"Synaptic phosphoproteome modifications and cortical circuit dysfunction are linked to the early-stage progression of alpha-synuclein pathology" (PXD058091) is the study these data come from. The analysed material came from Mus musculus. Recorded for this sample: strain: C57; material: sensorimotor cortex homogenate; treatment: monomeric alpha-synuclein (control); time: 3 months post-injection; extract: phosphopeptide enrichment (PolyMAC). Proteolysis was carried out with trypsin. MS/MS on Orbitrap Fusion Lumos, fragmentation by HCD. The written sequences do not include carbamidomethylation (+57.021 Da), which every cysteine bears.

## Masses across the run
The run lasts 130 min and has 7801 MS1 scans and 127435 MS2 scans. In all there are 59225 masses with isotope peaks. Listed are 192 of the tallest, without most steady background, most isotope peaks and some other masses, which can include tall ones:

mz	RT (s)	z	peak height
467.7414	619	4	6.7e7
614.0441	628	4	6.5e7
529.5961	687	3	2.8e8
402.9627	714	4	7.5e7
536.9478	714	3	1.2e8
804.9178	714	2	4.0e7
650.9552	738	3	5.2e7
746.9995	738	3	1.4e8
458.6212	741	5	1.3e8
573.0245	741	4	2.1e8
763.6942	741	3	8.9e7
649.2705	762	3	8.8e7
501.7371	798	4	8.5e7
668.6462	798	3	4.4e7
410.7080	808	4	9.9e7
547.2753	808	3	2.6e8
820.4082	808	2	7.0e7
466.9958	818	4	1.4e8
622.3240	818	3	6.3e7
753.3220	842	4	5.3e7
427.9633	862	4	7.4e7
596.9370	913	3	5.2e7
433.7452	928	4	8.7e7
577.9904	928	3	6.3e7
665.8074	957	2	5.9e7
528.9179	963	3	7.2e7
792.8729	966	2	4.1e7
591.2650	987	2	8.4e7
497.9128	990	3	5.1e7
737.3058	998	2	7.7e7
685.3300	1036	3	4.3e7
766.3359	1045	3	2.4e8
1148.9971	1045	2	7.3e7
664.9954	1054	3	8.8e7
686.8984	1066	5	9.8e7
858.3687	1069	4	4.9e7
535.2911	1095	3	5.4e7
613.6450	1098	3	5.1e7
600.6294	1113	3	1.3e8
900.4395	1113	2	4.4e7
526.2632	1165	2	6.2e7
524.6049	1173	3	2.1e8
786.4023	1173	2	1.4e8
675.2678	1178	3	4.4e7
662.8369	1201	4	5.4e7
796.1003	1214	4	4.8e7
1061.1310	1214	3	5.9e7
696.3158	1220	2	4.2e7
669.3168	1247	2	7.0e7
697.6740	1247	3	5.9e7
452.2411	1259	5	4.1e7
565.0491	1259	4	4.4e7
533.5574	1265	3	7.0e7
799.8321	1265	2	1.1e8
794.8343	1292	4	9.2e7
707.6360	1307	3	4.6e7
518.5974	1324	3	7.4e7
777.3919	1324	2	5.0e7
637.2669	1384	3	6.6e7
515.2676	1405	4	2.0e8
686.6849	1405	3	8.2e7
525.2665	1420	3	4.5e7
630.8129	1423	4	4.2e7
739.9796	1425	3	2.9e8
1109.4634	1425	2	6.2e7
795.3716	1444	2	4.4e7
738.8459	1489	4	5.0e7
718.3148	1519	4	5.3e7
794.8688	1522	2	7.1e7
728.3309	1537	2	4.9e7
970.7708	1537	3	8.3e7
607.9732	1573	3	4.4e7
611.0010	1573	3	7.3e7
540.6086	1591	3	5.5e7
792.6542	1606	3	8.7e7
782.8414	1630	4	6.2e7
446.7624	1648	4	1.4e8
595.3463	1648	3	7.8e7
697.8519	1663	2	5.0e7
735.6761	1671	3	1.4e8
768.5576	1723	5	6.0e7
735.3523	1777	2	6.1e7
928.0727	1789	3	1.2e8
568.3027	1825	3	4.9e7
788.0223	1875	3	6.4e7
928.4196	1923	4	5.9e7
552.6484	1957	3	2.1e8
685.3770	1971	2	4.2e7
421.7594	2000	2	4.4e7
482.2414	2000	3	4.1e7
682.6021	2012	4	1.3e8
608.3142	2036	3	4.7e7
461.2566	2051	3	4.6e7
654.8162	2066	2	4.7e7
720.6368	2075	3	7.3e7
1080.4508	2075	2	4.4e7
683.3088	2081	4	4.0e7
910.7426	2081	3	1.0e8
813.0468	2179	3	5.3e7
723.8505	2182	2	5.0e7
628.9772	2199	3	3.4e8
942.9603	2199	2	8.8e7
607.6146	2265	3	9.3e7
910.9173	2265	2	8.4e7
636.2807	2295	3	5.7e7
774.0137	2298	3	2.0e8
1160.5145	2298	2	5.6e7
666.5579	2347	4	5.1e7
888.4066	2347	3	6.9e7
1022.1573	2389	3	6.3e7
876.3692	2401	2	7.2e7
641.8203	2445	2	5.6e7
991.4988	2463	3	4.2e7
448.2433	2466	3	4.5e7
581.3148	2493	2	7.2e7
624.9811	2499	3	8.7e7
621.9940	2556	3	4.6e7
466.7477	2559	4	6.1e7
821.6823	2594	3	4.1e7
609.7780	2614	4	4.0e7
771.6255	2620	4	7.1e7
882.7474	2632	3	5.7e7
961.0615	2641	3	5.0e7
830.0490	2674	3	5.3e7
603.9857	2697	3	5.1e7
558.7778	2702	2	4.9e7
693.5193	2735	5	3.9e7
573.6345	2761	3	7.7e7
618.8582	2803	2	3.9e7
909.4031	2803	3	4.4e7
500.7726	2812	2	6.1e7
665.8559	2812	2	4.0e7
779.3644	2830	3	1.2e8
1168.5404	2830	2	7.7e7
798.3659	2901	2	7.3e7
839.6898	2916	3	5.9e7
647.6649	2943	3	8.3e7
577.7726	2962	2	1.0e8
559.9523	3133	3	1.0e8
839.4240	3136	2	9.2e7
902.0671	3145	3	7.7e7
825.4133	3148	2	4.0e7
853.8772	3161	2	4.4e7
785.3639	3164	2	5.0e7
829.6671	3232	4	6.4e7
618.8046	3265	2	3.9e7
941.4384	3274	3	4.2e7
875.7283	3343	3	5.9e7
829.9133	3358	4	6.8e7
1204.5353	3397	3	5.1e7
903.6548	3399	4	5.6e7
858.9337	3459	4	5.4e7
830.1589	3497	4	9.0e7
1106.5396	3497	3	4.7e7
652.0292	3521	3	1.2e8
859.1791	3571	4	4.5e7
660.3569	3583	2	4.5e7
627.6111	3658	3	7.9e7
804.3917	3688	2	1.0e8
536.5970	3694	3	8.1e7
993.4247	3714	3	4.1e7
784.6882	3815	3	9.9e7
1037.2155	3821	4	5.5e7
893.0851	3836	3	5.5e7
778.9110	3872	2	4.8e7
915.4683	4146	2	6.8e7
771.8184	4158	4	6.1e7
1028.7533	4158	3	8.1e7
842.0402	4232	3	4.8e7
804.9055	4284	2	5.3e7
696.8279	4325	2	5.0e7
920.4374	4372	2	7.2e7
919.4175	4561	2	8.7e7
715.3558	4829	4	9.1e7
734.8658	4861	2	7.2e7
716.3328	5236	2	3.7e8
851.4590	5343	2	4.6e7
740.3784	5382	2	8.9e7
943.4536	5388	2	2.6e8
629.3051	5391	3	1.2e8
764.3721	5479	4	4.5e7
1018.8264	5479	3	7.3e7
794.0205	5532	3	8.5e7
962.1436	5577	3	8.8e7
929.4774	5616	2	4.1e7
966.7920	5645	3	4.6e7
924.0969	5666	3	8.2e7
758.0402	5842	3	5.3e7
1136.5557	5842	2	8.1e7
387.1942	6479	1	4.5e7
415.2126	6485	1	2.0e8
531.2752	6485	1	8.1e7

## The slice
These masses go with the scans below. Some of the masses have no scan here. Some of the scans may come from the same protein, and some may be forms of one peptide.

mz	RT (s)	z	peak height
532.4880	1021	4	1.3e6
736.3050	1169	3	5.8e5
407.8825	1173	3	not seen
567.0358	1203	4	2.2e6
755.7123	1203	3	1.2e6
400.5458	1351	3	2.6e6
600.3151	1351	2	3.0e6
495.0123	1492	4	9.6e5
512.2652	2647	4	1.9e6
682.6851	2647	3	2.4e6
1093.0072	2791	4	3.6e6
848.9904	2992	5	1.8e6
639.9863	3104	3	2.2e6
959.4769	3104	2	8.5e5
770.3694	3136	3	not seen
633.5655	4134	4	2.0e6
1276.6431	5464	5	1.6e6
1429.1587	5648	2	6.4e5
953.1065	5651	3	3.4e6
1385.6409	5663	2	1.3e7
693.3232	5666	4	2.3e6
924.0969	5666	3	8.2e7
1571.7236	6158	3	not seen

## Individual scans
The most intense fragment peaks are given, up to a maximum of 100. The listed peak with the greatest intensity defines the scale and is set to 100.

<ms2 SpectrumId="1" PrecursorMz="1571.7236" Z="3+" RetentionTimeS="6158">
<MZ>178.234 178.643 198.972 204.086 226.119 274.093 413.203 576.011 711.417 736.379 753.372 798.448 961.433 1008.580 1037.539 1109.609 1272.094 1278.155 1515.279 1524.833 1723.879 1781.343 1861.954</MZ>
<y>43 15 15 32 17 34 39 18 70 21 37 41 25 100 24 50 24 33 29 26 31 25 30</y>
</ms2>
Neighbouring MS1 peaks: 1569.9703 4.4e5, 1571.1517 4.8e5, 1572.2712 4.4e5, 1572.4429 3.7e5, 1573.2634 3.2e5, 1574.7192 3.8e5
Potential peptides: unknown

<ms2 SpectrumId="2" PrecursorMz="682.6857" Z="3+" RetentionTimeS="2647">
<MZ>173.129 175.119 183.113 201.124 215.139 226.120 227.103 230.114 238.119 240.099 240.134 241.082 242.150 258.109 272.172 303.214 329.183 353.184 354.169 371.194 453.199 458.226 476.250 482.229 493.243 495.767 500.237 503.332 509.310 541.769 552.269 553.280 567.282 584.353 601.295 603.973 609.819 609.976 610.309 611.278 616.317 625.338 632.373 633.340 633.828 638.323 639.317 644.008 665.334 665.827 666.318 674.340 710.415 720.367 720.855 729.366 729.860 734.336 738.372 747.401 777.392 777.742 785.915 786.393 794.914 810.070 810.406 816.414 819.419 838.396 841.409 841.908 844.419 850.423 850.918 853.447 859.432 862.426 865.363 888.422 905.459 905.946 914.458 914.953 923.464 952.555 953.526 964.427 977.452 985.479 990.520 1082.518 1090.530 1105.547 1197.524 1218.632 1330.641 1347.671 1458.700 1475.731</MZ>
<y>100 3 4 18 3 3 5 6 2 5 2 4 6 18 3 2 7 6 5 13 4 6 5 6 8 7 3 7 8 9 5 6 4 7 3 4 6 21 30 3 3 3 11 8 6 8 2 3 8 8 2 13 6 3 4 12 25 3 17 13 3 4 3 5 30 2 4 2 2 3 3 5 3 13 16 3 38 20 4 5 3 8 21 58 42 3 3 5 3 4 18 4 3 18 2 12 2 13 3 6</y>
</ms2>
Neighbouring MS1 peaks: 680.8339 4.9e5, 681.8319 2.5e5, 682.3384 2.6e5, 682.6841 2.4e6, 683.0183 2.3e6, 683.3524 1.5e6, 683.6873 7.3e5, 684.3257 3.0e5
Potential peptides:
- SIQEIQELDKDDESLRK: 99%
Peak labels: a2 = 173.13, b2-H2O = 183.11, b2 = 201.12, internal QE-CO = 230.11, internal QE-H2O = 240.10, internal IQ = 242.15, internal QE = 258.11, y2 = 303.21, b3 = 329.18, internal IQE-H2O = 353.18, internal IQE = 371.19, b4 = 458.23, y8 2+ = 495.77, internal EIQE = 500.24, y4 = 503.33, y9 2+ = 553.28, y10 2+ = 609.82, y5 = 632.37, y11-H2O 2+ = 665.33, y11-NH3 2+ = 665.83, y11 2+ = 674.34, y12-H2O 2+ = 729.37, y12-NH3 2+ = 729.86, y12 2+ = 738.37, y6 = 747.40, y13-H2O 2+ = 785.92, y13-NH3 2+ = 786.39, y13 2+ = 794.91, b7-H2O = 810.41, y7-H2O = 844.42, y14-H2O 2+ = 850.42, y14-NH3 2+ = 850.92, y14 2+ = 859.43, y7 = 862.43, y15-H2O 2+ = 914.46, y15-NH3 2+ = 914.95, y15 2+ = 923.46, y8 = 990.52, y9 = 1105.55, y10 = 1218.63, y11-NH3 = 1330.64, y11 = 1347.67, y12-NH3 = 1458.70, y12 = 1475.73

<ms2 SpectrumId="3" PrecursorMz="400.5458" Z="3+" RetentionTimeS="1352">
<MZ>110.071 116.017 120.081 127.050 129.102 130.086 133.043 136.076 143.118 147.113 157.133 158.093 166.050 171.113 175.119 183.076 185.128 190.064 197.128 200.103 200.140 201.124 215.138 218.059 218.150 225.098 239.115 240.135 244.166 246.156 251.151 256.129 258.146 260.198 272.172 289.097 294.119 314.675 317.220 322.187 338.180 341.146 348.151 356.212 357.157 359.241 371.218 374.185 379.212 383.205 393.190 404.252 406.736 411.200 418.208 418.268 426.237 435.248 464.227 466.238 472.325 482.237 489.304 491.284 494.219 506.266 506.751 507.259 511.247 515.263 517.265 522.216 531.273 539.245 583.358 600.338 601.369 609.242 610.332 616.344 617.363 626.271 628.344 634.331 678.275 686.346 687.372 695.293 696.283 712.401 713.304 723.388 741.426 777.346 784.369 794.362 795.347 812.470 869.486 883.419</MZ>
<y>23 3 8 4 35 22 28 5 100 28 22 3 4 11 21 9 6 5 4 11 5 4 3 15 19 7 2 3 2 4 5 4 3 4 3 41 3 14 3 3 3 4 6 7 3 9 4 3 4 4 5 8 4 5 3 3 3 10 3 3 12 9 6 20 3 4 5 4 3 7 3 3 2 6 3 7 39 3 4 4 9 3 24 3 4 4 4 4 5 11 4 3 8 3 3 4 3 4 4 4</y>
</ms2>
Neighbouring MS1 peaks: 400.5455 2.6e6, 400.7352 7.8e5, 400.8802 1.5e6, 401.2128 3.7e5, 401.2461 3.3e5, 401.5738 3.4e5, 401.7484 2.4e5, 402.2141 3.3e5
Potential peptides:
- GLCGAIHSSVAK: 99%
Peak labels: Imm-H = 110.07, y1-H2O = 129.10, y1-NH3 = 130.09, Imm-C(cam) = 133.04, a2 = 143.12, y1 = 147.11, b2 = 171.11, y2-H2O = 200.14, y2-NH3 = 201.12, y2 = 218.15, internal SVA-H2O = 240.14, internal SVA = 258.15, internal CGA = 289.10, y6 2+ = 314.68, y3 = 317.22, internal AIH = 322.19, y7 2+ = 371.22, internal GAIH = 379.21, y4 = 404.25, y8 2+ = 406.74, internal HSSV = 411.20, y9-H2O 2+ = 426.24, y9 2+ = 435.25, y5 = 491.28, y10-NH3 2+ = 506.75, y10 2+ = 515.26, y6-H2O = 610.33, y6 = 628.34, y7 = 741.43, y8 = 812.47, y9 = 869.49, b9 = 883.42

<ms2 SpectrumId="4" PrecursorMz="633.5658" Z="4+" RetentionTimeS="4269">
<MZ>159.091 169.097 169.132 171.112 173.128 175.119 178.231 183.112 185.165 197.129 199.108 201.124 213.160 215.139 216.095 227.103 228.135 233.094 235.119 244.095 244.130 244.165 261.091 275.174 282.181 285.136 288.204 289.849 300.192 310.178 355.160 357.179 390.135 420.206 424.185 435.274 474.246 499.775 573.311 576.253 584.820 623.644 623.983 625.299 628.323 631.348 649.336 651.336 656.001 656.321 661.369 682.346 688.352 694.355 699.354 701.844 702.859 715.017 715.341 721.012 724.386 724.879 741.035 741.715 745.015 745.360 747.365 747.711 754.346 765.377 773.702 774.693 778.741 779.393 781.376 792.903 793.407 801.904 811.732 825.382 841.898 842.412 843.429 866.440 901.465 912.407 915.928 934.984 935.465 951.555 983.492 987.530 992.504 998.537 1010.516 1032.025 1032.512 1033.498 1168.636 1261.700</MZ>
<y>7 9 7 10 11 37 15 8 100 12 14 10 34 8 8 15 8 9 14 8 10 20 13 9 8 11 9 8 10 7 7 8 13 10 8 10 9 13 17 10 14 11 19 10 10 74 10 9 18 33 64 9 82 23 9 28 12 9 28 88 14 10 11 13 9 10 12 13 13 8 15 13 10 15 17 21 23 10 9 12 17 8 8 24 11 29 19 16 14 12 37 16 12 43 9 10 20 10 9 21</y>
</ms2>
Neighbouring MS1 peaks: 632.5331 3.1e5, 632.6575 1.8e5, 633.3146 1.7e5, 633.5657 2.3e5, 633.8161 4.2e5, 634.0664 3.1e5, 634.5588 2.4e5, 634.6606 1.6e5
Potential peptides:
- VLSAPPHFHFGQTNRT[Phospho]PEFLR: 75%
- VLSAPPHFHFGQT[Phospho]NRTPEFLR: 25%
Positional isomers that this scan does not fully resolve.
Peak labels (first sequence): y1 = 175.12, a2 = 185.17, b2 = 213.16, b3-H2O = 282.18, y2 = 288.20, b3 = 300.19, y3 = 435.27, b12-NH3 2+ = 651.34, y5 = 661.37, b13-NH3 2+ = 701.84, y17 3+ = 721.01, y12-H3PO4 2+ = 724.39, y19 3+ = 773.70, y13-H3PO4 2+ = 792.90, y13-H3PO4 2+ isotope = 793.41, y13 2+ = 841.90, y14-H3PO4 2+ = 866.44, y15-H3PO4 2+ = 934.98, y16-H3PO4 2+ = 983.49, y17-H3PO4 2+ = 1032.03

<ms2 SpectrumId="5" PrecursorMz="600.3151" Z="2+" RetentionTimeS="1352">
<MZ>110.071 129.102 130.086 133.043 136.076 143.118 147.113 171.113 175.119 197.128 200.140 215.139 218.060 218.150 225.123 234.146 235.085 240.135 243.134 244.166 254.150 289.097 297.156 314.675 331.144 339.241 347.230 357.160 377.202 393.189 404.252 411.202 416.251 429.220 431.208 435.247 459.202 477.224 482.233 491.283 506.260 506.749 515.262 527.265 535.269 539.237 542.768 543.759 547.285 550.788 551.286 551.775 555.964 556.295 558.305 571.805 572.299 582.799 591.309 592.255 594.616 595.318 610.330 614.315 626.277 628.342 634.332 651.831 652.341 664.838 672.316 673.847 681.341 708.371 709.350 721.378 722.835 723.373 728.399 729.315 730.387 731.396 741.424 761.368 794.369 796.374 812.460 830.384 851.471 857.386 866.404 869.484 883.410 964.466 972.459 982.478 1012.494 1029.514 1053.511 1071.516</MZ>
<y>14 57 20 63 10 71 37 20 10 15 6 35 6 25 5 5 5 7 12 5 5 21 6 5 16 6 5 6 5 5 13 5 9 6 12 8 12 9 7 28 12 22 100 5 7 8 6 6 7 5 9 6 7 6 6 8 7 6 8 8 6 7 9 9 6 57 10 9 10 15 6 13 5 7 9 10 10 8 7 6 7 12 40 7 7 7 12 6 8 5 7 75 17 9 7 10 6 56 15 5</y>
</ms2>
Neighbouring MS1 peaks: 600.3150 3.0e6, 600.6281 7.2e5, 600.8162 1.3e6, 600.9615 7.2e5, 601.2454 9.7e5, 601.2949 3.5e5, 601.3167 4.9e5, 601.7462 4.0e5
Same neutral mass as scan 3, at another charge and at about the same time. Shared peaks include scan 3's y5, y6, y6 2+, y7, y8, y9, y9 2+ and y10 2+.
Potential peptides:
- GLCGAIHSSVAK: 99%
Peak labels: Imm-H = 110.07, y1-H2O = 129.10, y1-NH3 = 130.09, Imm-C(cam) = 133.04, a2 = 143.12, y1 = 147.11, b2 = 171.11, y2-H2O = 200.14, internal CG = 218.06, y2 = 218.15, internal CGA = 289.10, y6 2+ = 314.68, b3 = 331.14, y4 = 404.25, internal HSSV = 411.20, a5 = 431.21, y9 2+ = 435.25, b5 = 459.20, y5 = 491.28, y10-H2O 2+ = 506.26, y10-NH3 2+ = 506.75, y10 2+ = 515.26, b11 2+ = 527.27, y11 2+ = 571.81, precursor-H2O 2+ = 591.31, y6-H2O = 610.33, y6 = 628.34, b7 = 709.35, y7 = 741.42, b8 = 796.37, y8 = 812.46, y9-H2O = 851.47, y9 = 869.48, b9 = 883.41, b10-H2O = 964.47, b10 = 982.48, y10-NH3 = 1012.49, y10 = 1029.51, b11 = 1053.51

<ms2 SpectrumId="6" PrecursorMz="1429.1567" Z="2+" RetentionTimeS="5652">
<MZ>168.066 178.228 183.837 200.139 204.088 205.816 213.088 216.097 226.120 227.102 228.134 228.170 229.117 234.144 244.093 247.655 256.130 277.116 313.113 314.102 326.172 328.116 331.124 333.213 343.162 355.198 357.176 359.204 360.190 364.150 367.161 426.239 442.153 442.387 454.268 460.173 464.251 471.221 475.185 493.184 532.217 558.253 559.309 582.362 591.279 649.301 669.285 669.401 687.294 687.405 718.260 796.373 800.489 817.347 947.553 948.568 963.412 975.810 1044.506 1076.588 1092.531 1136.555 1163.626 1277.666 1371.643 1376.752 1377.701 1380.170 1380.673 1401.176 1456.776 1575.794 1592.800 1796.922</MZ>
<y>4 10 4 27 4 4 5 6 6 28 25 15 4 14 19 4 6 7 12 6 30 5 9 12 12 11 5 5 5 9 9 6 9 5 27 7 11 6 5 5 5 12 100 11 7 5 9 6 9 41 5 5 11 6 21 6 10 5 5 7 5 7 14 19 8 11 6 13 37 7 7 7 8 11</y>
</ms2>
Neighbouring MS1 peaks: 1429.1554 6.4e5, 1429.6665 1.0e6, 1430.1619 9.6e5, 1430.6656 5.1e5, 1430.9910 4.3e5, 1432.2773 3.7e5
Potential peptides:
- NIDQSEFEGFS[Phospho]FVNSEFLKPEVKS: 99%
Peak labels: a2 = 200.14, internal QS = 216.10, internal PE = 227.10, b2 = 228.13, internal VK = 228.17, internal ID = 229.12, y2 = 234.14, internal DQ = 244.09, internal EF = 277.12, internal DQS-H2O = 313.11, internal PEV = 326.17, internal DQS = 331.12, y3 = 333.21, b3 = 343.16, internal KPE = 355.20, internal IDQ = 357.18, internal SEF = 364.15, internal KPEV = 454.27, b4 = 471.22, b5 = 558.25, y5 = 559.31, b6-H2O = 669.29, y6-H2O = 669.40, b6 = 687.29, y6 = 687.41, y7 = 800.49, b7-NH3 = 817.35, y8 = 947.55, b8 = 963.41, y9 = 1076.59, y10 = 1163.63, y11 = 1277.67, y12 = 1376.75, precursor-H3PO4 2+ = 1380.17, precursor-H3PO4 2+ isotope = 1380.67, y16-H3PO4 = 1796.92

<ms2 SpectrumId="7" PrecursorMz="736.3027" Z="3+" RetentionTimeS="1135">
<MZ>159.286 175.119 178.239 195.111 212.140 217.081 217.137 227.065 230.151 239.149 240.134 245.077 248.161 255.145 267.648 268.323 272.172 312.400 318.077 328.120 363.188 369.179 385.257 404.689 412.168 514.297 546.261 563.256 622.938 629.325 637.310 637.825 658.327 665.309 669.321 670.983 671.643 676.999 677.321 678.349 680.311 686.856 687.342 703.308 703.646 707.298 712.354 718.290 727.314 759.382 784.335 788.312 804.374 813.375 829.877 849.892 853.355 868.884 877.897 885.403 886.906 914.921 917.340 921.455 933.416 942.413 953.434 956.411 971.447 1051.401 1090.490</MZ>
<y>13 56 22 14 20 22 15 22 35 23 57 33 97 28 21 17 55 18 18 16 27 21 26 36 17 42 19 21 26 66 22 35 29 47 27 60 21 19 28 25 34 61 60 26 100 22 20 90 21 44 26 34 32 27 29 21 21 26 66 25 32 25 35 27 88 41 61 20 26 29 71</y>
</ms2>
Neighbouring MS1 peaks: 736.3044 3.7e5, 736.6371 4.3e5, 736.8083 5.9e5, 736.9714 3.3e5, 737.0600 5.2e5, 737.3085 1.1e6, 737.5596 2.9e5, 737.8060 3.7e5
Potential peptides:
- KQGGGDHQIHS[Phospho]AS[Phospho]DDEIPR: 99%
Peak labels: y1 = 175.12, b2-H2O = 239.15, b2-NH3 = 240.13, y2-NH3 = 255.15, y2 = 272.17, y3 = 385.26, b8 2+ = 404.69, y4 = 514.30, y5 = 629.33, b7 = 680.31, precursor-H3PO4 3+ = 703.65, y7-H3PO4 = 813.38, b9 = 921.46, y9-H3PO4 = 1051.40

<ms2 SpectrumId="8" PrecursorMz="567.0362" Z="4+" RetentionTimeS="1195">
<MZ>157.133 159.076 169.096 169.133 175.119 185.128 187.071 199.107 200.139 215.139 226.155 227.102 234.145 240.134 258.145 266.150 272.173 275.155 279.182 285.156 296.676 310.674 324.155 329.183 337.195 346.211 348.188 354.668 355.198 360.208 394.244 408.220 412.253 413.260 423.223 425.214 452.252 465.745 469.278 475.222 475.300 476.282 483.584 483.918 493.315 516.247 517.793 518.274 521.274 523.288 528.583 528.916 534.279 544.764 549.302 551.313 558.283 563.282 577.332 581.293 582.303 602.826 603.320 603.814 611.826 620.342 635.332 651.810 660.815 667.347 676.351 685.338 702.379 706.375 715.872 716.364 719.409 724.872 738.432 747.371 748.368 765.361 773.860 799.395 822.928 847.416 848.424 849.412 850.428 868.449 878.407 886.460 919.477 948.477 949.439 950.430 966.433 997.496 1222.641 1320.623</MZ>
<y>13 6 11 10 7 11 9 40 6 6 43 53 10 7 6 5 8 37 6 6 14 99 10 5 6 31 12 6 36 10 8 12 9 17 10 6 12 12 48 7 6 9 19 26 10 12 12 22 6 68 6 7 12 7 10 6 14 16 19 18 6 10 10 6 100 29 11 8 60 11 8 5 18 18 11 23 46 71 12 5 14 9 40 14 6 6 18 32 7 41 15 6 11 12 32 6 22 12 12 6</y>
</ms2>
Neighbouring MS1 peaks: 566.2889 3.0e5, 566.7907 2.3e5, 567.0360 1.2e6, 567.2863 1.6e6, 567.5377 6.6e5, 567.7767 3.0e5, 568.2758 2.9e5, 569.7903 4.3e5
Potential peptides:
- APKPEPVPEPKEPS[Phospho]PEKNSK: 99%
Peak labels: b2 = 169.10, internal PE-CO = 199.11, internal PK = 226.16, internal PE = 227.10, y2 = 234.15, internal KE-H2O = 240.13, internal KE = 258.15, b3-H2O = 279.18, b6 2+ = 310.67, internal PEP = 324.16, y3 = 348.19, internal KPE = 355.20, b7 2+ = 360.21, b4 = 394.24, internal PEPV = 423.22, internal PKPE = 452.25, y4 = 476.28, y13 3+ = 516.25, b5 = 523.29, internal PKPEP = 549.30, internal PEPKE = 581.29, b6-NH3 = 603.32, y11-H3PO4 2+ = 611.83, b6 = 620.34, y11-H2O 2+ = 651.81, y11 2+ = 660.82, y12-H3PO4 2+ = 676.35, y6 = 702.38, b7 = 719.41, y13-H3PO4 2+ = 724.87, y13 2+ = 773.86, y15-H3PO4 2+ = 822.93, y8-H3PO4 = 868.45, y8 = 966.43, y9-H3PO4 = 997.50, y11-H3PO4 = 1222.64, y11 = 1320.62

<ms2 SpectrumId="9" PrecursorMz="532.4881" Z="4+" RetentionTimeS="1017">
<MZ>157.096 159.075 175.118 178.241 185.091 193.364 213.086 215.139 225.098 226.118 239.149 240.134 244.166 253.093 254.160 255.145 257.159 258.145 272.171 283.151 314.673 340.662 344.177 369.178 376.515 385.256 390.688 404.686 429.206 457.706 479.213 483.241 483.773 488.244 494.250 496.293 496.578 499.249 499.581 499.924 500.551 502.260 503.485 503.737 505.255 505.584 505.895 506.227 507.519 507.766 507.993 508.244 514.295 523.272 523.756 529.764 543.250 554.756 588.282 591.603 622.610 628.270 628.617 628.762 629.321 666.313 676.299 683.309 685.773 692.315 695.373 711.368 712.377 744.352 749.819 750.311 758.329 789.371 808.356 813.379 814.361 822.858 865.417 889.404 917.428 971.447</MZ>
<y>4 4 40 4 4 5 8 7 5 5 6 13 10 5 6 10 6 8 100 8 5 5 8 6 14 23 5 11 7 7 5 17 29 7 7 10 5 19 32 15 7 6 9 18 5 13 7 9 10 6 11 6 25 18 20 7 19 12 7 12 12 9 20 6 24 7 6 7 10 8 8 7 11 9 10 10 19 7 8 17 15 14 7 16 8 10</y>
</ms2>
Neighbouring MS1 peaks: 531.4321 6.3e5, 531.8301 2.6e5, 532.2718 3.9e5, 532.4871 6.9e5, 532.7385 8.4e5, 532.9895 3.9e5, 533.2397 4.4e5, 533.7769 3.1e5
Compared with scan 7, this peptide measures about 79.96 Da lighter. Shared peaks include that scan's b8 2+, y1, y2, y3, y4 and y5.
Potential peptides:
- KQGGGDHQIHSAS[Phospho]DDEIPR: 75%
- KQGGGDHQIHS[Phospho]ASDDEIPR: 25%
Positional isomers that this scan does not fully resolve.
Peak labels (first sequence): internal SA = 159.08, y1 = 175.12, internal HS = 225.10, b2-H2O = 239.15, b2-NH3 = 240.13, internal DH = 253.09, y2-H2O = 254.16, y2-NH3 = 255.15, b2 = 257.16, y2 = 272.17, b7 2+ = 340.66, y3 = 385.26, b8 2+ = 404.69, y4-H2O = 496.29, precursor-H3PO4 4+ = 507.99, precursor-H3PO4 4+ isotope = 508.24, y4 = 514.30, b10 2+ = 529.76, b6 = 543.25, y10-H3PO4 2+ = 554.76, y5 = 629.32, y6 = 744.35, b14 2+ = 749.82, b15-H3PO4 2+ = 758.33, b8 = 808.36, y7-H3PO4 = 813.38, b16-H3PO4 2+ = 822.86, y9-H3PO4 = 971.45

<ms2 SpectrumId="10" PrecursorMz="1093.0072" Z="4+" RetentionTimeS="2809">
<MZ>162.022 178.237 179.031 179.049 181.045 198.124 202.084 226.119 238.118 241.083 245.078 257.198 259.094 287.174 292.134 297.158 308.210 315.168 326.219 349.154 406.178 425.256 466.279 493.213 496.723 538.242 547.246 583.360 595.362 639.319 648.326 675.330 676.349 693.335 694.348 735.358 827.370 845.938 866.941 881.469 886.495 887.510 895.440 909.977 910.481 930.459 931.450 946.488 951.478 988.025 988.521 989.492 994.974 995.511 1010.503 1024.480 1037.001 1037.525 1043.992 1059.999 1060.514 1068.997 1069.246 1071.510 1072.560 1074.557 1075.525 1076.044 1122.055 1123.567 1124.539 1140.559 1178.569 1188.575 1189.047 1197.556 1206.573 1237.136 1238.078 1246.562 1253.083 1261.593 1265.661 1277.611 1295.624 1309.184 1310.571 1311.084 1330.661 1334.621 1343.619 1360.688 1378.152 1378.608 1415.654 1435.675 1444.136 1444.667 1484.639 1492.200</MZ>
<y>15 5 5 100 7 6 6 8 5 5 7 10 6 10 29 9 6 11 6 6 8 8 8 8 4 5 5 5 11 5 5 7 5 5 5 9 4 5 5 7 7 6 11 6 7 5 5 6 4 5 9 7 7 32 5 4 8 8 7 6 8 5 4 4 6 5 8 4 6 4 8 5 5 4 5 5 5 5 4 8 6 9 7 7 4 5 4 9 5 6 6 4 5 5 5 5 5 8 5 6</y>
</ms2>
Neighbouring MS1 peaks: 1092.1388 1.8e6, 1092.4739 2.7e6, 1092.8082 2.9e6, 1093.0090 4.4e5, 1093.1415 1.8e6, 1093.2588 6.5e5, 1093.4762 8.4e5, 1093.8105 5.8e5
Potential peptides:
- QRPHESPCTLACDTSGPEVSQIPCRPQPQS[Phospho]PLGSQEKK as its M+2 isotope: 35%
Peak labels: y2-H2O = 257.20, b8 2+ = 496.72, b9-H2O 2+ = 538.24, b9 2+ = 547.25, b11 2+ = 639.32, b5 = 648.33, y6 = 676.35, b6 = 735.36, b14 2+ = 827.37, y8 = 886.50, y16-H3PO4 2+ = 909.98, y16-H3PO4 2+ isotope = 910.48, b10-H2O = 1188.58, b10 = 1206.57, y11-NH3 = 1261.59, b11 = 1277.61

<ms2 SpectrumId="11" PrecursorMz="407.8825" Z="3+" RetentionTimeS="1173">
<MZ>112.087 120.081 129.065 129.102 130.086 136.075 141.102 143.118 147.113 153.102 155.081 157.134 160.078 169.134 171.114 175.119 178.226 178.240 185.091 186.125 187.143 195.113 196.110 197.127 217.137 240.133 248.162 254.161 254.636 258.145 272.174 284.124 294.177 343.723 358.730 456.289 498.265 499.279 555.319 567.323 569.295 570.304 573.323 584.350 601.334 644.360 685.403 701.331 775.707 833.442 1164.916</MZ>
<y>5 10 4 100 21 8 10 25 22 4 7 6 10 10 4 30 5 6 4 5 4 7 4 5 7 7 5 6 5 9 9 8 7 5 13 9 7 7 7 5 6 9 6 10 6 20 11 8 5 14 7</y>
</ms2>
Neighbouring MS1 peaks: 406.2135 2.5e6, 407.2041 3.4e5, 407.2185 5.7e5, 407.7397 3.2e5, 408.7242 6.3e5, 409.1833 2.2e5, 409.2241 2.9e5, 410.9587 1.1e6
Potential peptides: no confident match

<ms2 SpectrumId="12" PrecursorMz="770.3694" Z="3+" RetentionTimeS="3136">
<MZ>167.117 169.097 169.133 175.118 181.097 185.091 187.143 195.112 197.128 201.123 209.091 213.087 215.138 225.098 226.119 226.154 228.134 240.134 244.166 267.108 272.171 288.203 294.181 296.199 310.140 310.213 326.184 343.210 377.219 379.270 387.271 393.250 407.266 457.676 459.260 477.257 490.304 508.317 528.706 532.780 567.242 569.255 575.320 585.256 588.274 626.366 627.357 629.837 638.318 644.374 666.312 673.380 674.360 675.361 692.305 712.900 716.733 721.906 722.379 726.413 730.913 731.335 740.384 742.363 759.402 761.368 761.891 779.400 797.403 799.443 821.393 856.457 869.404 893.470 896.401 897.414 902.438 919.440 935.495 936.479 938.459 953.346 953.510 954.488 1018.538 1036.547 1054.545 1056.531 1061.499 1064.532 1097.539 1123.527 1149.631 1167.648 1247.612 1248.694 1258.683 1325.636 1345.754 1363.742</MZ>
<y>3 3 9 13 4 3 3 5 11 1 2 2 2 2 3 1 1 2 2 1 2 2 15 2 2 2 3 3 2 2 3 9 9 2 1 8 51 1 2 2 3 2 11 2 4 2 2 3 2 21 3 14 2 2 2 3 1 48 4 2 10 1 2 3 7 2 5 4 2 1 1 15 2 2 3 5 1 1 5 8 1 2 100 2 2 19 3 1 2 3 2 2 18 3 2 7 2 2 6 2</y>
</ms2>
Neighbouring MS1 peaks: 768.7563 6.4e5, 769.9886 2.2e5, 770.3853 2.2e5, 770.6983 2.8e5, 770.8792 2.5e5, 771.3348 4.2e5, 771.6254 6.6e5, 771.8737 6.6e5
Potential peptides:
- FFT[Phospho]RHPPVLT[Phospho]PPDQEVIR: 99%
Peak labels: internal PP-CO = 167.12, internal PV-CO = 169.13, y1 = 175.12, internal PD-CO = 185.09, internal PP = 195.11, internal PV = 197.13, internal PD = 213.09, y2 = 288.20, internal PPV = 294.18, internal PPD = 310.14, internal PVL = 310.21, y3 = 387.27, internal PPVL = 407.27, y8 2+ = 477.26, internal PPDQE = 567.24, internal PDQEV = 569.26, y10-H3PO4 2+ = 575.32, y5-H2O = 626.37, y5-NH3 = 627.36, y5 = 644.37, internal PPDQEV = 666.31, y12-H3PO4 2+ = 673.38, y13-H3PO4 2+ = 721.91, y12 2+ = 722.38, y6-NH3 = 742.36, y6 = 759.40, y13-H2O 2+ = 761.89, y7 = 856.46, y8-H2O = 935.50, y8-NH3 = 936.48, y8 = 953.51, y9-H3PO4 = 1036.55, y10-H3PO4 = 1149.63, y10 = 1247.61, y11-H3PO4 = 1248.69, y12-H3PO4 = 1345.75

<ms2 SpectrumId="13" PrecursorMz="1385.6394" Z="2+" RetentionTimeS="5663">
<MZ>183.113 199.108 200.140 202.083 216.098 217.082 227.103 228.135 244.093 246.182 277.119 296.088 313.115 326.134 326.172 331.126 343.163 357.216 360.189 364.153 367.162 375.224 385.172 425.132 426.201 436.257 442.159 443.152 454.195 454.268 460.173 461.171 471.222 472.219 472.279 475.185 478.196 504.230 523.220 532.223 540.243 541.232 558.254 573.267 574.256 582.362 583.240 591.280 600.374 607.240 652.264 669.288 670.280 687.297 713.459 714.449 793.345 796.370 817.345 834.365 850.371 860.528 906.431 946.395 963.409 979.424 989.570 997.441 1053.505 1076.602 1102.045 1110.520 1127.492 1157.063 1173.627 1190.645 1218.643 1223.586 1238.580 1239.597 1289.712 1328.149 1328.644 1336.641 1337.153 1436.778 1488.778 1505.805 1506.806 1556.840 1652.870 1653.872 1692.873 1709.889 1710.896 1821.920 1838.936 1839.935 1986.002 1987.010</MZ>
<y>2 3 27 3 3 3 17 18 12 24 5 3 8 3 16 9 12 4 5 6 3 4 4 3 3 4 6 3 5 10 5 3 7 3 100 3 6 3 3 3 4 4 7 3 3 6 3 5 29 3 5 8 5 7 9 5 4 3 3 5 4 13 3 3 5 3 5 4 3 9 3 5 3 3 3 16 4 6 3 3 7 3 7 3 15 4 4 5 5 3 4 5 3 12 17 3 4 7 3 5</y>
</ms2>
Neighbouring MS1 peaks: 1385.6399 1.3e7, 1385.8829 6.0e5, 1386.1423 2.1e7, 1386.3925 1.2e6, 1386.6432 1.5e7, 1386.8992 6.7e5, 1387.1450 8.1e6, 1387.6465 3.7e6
Compared with scan 6, the neutral mass is about 87.03 Da lighter. Shared peaks include that scan's b2, b3, b4, b5, b6 and b8. Shifted by that mass: scan 6's y3 to 246.18 (y2 here), y5 to 472.28 (y4 here), y6 to 600.37 (y5 here), y7 to 713.46 (y6 here), y8 to 860.53 (y7 here).
Potential peptides:
- NIDQSEFEGFS[Phospho]FVNSEFLKPEVK: 99%
Peak labels: internal PE-CO = 199.11, a2 = 200.14, internal NS = 202.08, internal QS = 216.10, internal SE = 217.08, internal PE = 227.10, b2 = 228.14, internal DQ = 244.09, y2 = 246.18, internal EF = 277.12, internal DQS-H2O = 313.12, b3-NH3 = 326.13, internal PEV = 326.17, internal DQS = 331.13, b3 = 343.16, y3-H2O = 357.22, internal SEF = 364.15, y3 = 375.22, b4-NH3 = 454.20, y4-H2O = 454.27, b4 = 471.22, y4 = 472.28, internal NSEF = 478.20, b5-H2O = 540.24, b5-NH3 = 541.23, b5 = 558.25, y5-H2O = 582.36, y5 = 600.37, b6-H2O = 669.29, b6 = 687.30, y6 = 713.46, b7-NH3 = 817.35, b7 = 834.37, y7 = 860.53, b8 = 963.41, y8 = 989.57, y9 = 1076.60, y10-NH3 = 1173.63, y10 = 1190.65, y11 = 1289.71, precursor-H3PO4 2+ = 1336.64, y12 = 1436.78, y13-H3PO4 = 1505.81, y13-H3PO4 isotope = 1506.81, y14-H3PO4 = 1652.87, y14-H3PO4 isotope = 1653.87, y15-H3PO4 = 1709.89, y15-H3PO4 isotope = 1710.90, y16-H3PO4 = 1838.94, y16-H3PO4 isotope = 1839.94, y17-H3PO4 = 1986.00, y17-H3PO4 isotope = 1987.01

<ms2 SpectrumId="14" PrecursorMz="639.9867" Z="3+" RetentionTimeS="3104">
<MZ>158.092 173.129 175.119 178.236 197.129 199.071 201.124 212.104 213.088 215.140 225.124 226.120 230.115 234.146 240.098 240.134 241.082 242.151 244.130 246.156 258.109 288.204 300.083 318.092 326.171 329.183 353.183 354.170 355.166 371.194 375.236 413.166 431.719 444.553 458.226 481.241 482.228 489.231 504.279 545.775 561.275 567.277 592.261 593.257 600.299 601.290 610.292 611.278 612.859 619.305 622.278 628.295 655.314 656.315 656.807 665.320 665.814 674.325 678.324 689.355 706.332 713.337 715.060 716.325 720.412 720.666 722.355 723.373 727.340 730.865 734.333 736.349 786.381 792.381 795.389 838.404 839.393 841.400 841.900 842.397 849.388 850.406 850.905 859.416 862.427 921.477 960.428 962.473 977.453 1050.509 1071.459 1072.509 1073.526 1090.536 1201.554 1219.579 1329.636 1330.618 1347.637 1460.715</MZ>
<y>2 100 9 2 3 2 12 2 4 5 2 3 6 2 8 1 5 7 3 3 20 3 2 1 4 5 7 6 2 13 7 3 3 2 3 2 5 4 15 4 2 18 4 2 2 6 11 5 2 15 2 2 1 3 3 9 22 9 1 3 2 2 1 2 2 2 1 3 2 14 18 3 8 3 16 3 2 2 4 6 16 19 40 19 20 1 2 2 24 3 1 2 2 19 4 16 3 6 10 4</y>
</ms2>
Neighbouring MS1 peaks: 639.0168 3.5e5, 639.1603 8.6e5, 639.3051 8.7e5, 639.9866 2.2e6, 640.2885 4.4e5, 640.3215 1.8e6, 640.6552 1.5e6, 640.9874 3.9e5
Compared with scan 2, this peptide measures about 128.10 Da lighter. Recurring here: that scan's b2, b3 and b4. Shifted by that mass: scan 2's y2 to 175.12 (y1 here), y4 to 375.24 (y3 here), y5 to 504.28 (y4 here), y6 to 619.31 (y5 here), y7 to 734.33 (y6 here).
Potential peptides:
- SIQEIQELDKDDESLR: 99%
Peak labels: y1-NH3 = 158.09, a2 = 173.13, y1 = 175.12, b2 = 201.12, internal QE-CO = 230.12, internal QE-H2O = 240.10, internal IQ = 242.15, y4-NH3 2+ = 244.13, internal QE = 258.11, y2 = 288.20, b3 = 329.18, internal IQE-H2O = 353.18, internal IQE = 371.19, y3 = 375.24, y7 2+ = 431.72, b4 = 458.23, y8 2+ = 489.23, y4 = 504.28, y9 2+ = 545.78, y5-H2O = 601.29, y10 2+ = 610.29, y5 = 619.31, y11-H2O 2+ = 665.32, y11-NH3 2+ = 665.81, y11 2+ = 674.33, y6-H2O = 716.33, y12-NH3 2+ = 722.36, y12 2+ = 730.87, y6 = 734.33, y13-H2O 2+ = 786.38, y13 2+ = 795.39, y14-H2O 2+ = 850.41, y14-NH3 2+ = 850.91, y14 2+ = 859.42, y7 = 862.43, y8-NH3 = 960.43, y8 = 977.45, y9-NH3 = 1073.53, y9 = 1090.54, y10 = 1219.58, y11-H2O = 1329.64, y11-NH3 = 1330.62, y11 = 1347.64, y12 = 1460.72

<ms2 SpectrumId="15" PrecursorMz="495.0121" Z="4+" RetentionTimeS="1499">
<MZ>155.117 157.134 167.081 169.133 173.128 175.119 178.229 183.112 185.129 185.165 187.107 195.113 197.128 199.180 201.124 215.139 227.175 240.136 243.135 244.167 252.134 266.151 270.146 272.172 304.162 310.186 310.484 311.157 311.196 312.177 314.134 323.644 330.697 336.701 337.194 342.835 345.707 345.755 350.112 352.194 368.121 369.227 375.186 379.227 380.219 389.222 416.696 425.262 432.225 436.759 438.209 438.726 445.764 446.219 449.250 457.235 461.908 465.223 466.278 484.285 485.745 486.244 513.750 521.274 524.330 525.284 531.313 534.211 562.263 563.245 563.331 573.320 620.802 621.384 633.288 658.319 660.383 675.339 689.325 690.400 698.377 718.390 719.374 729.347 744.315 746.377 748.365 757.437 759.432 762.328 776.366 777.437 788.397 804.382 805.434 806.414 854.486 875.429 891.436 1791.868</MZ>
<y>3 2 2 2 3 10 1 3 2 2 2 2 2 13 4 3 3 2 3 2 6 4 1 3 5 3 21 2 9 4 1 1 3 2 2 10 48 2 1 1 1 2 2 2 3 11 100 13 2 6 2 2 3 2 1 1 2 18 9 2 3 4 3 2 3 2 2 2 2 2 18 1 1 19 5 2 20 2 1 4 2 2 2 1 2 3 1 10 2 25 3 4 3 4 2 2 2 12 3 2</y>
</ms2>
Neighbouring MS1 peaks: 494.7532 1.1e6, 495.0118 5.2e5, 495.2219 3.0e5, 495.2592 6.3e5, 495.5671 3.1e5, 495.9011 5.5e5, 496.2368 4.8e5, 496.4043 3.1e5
Potential peptides:
- RRSPS[Phospho]PAPPPPPPPPPPR: 70%
- RRS[Phospho]PSPAPPPPPPPPPPR: 30%
Positional isomers that this scan does not fully resolve.
Peak labels (first sequence): y1 = 175.12, internal PP = 195.11, internal PAP = 266.15, y2 = 272.17, b8 3+ = 310.48, b5-H2O 2+ = 323.64, y6 2+ = 330.70, b9 3+ = 342.84, y3 = 369.23, b10 3+ = 375.19, b7 2+ = 416.70, y4-NH3 = 449.25, b8 2+ = 465.22, y4 = 466.28, b9 2+ = 513.75, y5 = 563.33, y6 = 660.38, b6-NH3 = 744.32, y7 = 757.44, y8 = 854.49

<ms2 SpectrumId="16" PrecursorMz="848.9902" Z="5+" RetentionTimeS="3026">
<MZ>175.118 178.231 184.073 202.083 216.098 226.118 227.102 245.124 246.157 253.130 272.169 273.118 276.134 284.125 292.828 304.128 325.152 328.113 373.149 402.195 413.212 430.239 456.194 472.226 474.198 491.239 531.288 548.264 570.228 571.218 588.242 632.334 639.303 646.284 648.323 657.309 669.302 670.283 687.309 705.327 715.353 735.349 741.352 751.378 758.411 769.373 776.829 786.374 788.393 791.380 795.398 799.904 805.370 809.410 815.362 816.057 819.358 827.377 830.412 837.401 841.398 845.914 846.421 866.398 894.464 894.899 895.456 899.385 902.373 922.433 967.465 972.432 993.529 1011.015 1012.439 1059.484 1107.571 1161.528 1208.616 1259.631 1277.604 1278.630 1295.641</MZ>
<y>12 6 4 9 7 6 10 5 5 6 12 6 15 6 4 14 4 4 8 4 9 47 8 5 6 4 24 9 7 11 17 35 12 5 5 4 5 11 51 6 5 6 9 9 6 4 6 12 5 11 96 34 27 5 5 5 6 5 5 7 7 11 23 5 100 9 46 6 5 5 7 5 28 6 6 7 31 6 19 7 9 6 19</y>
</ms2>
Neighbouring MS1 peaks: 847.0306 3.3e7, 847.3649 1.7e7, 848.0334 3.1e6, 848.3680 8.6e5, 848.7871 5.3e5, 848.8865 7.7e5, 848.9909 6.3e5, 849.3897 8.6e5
Potential peptides:
- QRPHESPCTLACDTSGPEVSQIPCRPQPQS[Phospho]PLGSQEK as its M+2 isotope: 55%
Peak labels: y4 = 491.24, y5 = 548.26, b11 2+ = 639.30, b5 = 648.32, b6 = 735.35, y7 = 758.41, b13 2+ = 776.83, b7-NH3 = 815.36, y15-H3PO4 2+ = 845.91, y15-H3PO4 2+ isotope = 846.42, y15 2+ = 894.90, b16 2+ = 899.39, b18 2+ = 1012.44, b11 = 1277.60

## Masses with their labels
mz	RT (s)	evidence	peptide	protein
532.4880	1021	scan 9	KQGGGDHQIHSAS[Phospho]DDEIPR (site uncertain)	Btbd8
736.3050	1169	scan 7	KQGGGDHQIHS[Phospho]AS[Phospho]DDEIPR	Btbd8
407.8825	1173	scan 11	no label	-
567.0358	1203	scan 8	APKPEPVPEPKEPS[Phospho]PEKNSK	Srrm1
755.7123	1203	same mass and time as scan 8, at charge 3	APKPEPVPEPKEPS[Phospho]PEKNSK	Srrm1
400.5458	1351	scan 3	GLCGAIHSSVAK	Atp5f1c
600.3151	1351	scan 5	GLCGAIHSSVAK	Atp5f1c
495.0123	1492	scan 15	RRSPS[Phospho]PAPPPPPPPPPPR (site uncertain)	Srrm1
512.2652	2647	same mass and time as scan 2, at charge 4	SIQEIQELDKDDESLRK	Arhgdia
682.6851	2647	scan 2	SIQEIQELDKDDESLRK	Arhgdia
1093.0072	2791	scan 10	QRPHESPCTLACDTSGPEVSQIPCRPQPQS[Phospho]PLGSQEKK as its M+2 isotope (only a guess)	Btbd8, if the peptide is right
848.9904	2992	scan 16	QRPHESPCTLACDTSGPEVSQIPCRPQPQS[Phospho]PLGSQEK as its M+2 isotope (uncertain)	Btbd8, if the peptide is right
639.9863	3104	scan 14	SIQEIQELDKDDESLR	Arhgdia
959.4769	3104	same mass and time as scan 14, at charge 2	SIQEIQELDKDDESLR	Arhgdia
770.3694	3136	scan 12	FFT[Phospho]RHPPVLT[Phospho]PPDQEVIR	Prkcb
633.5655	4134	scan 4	VLSAPPHFHFGQTNRT[Phospho]PEFLR (site uncertain)	Eef1g
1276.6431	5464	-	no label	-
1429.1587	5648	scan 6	NIDQSEFEGFS[Phospho]FVNSEFLKPEVKS	Prkcb
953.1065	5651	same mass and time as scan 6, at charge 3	NIDQSEFEGFS[Phospho]FVNSEFLKPEVKS	Prkcb
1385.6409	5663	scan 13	NIDQSEFEGFS[Phospho]FVNSEFLKPEVK	Prkcb
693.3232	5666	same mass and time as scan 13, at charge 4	NIDQSEFEGFS[Phospho]FVNSEFLKPEVK	Prkcb
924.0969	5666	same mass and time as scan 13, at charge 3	NIDQSEFEGFS[Phospho]FVNSEFLKPEVK	Prkcb
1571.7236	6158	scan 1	no label	-

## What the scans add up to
- Scans 2 and 14: 2 peptides of Rho GDP-dissociation inhibitor 1 (Arhgdia, Q99PT1). These scans cover residues 34-50 of its 204 residues.
- Scans 6, 12 and 13: 3 peptides of Isoform Beta-II of Protein kinase C beta type (Prkcb, P68404-2). These scans cover residues 632-673 of its 673 residues.
- Scans 8 and 15: 2 peptides of Serine/arginine repetitive matrix protein 1 (Srrm1, Q52KI8). These scans cover residues 247-266 and 570-587 of its 946 residues.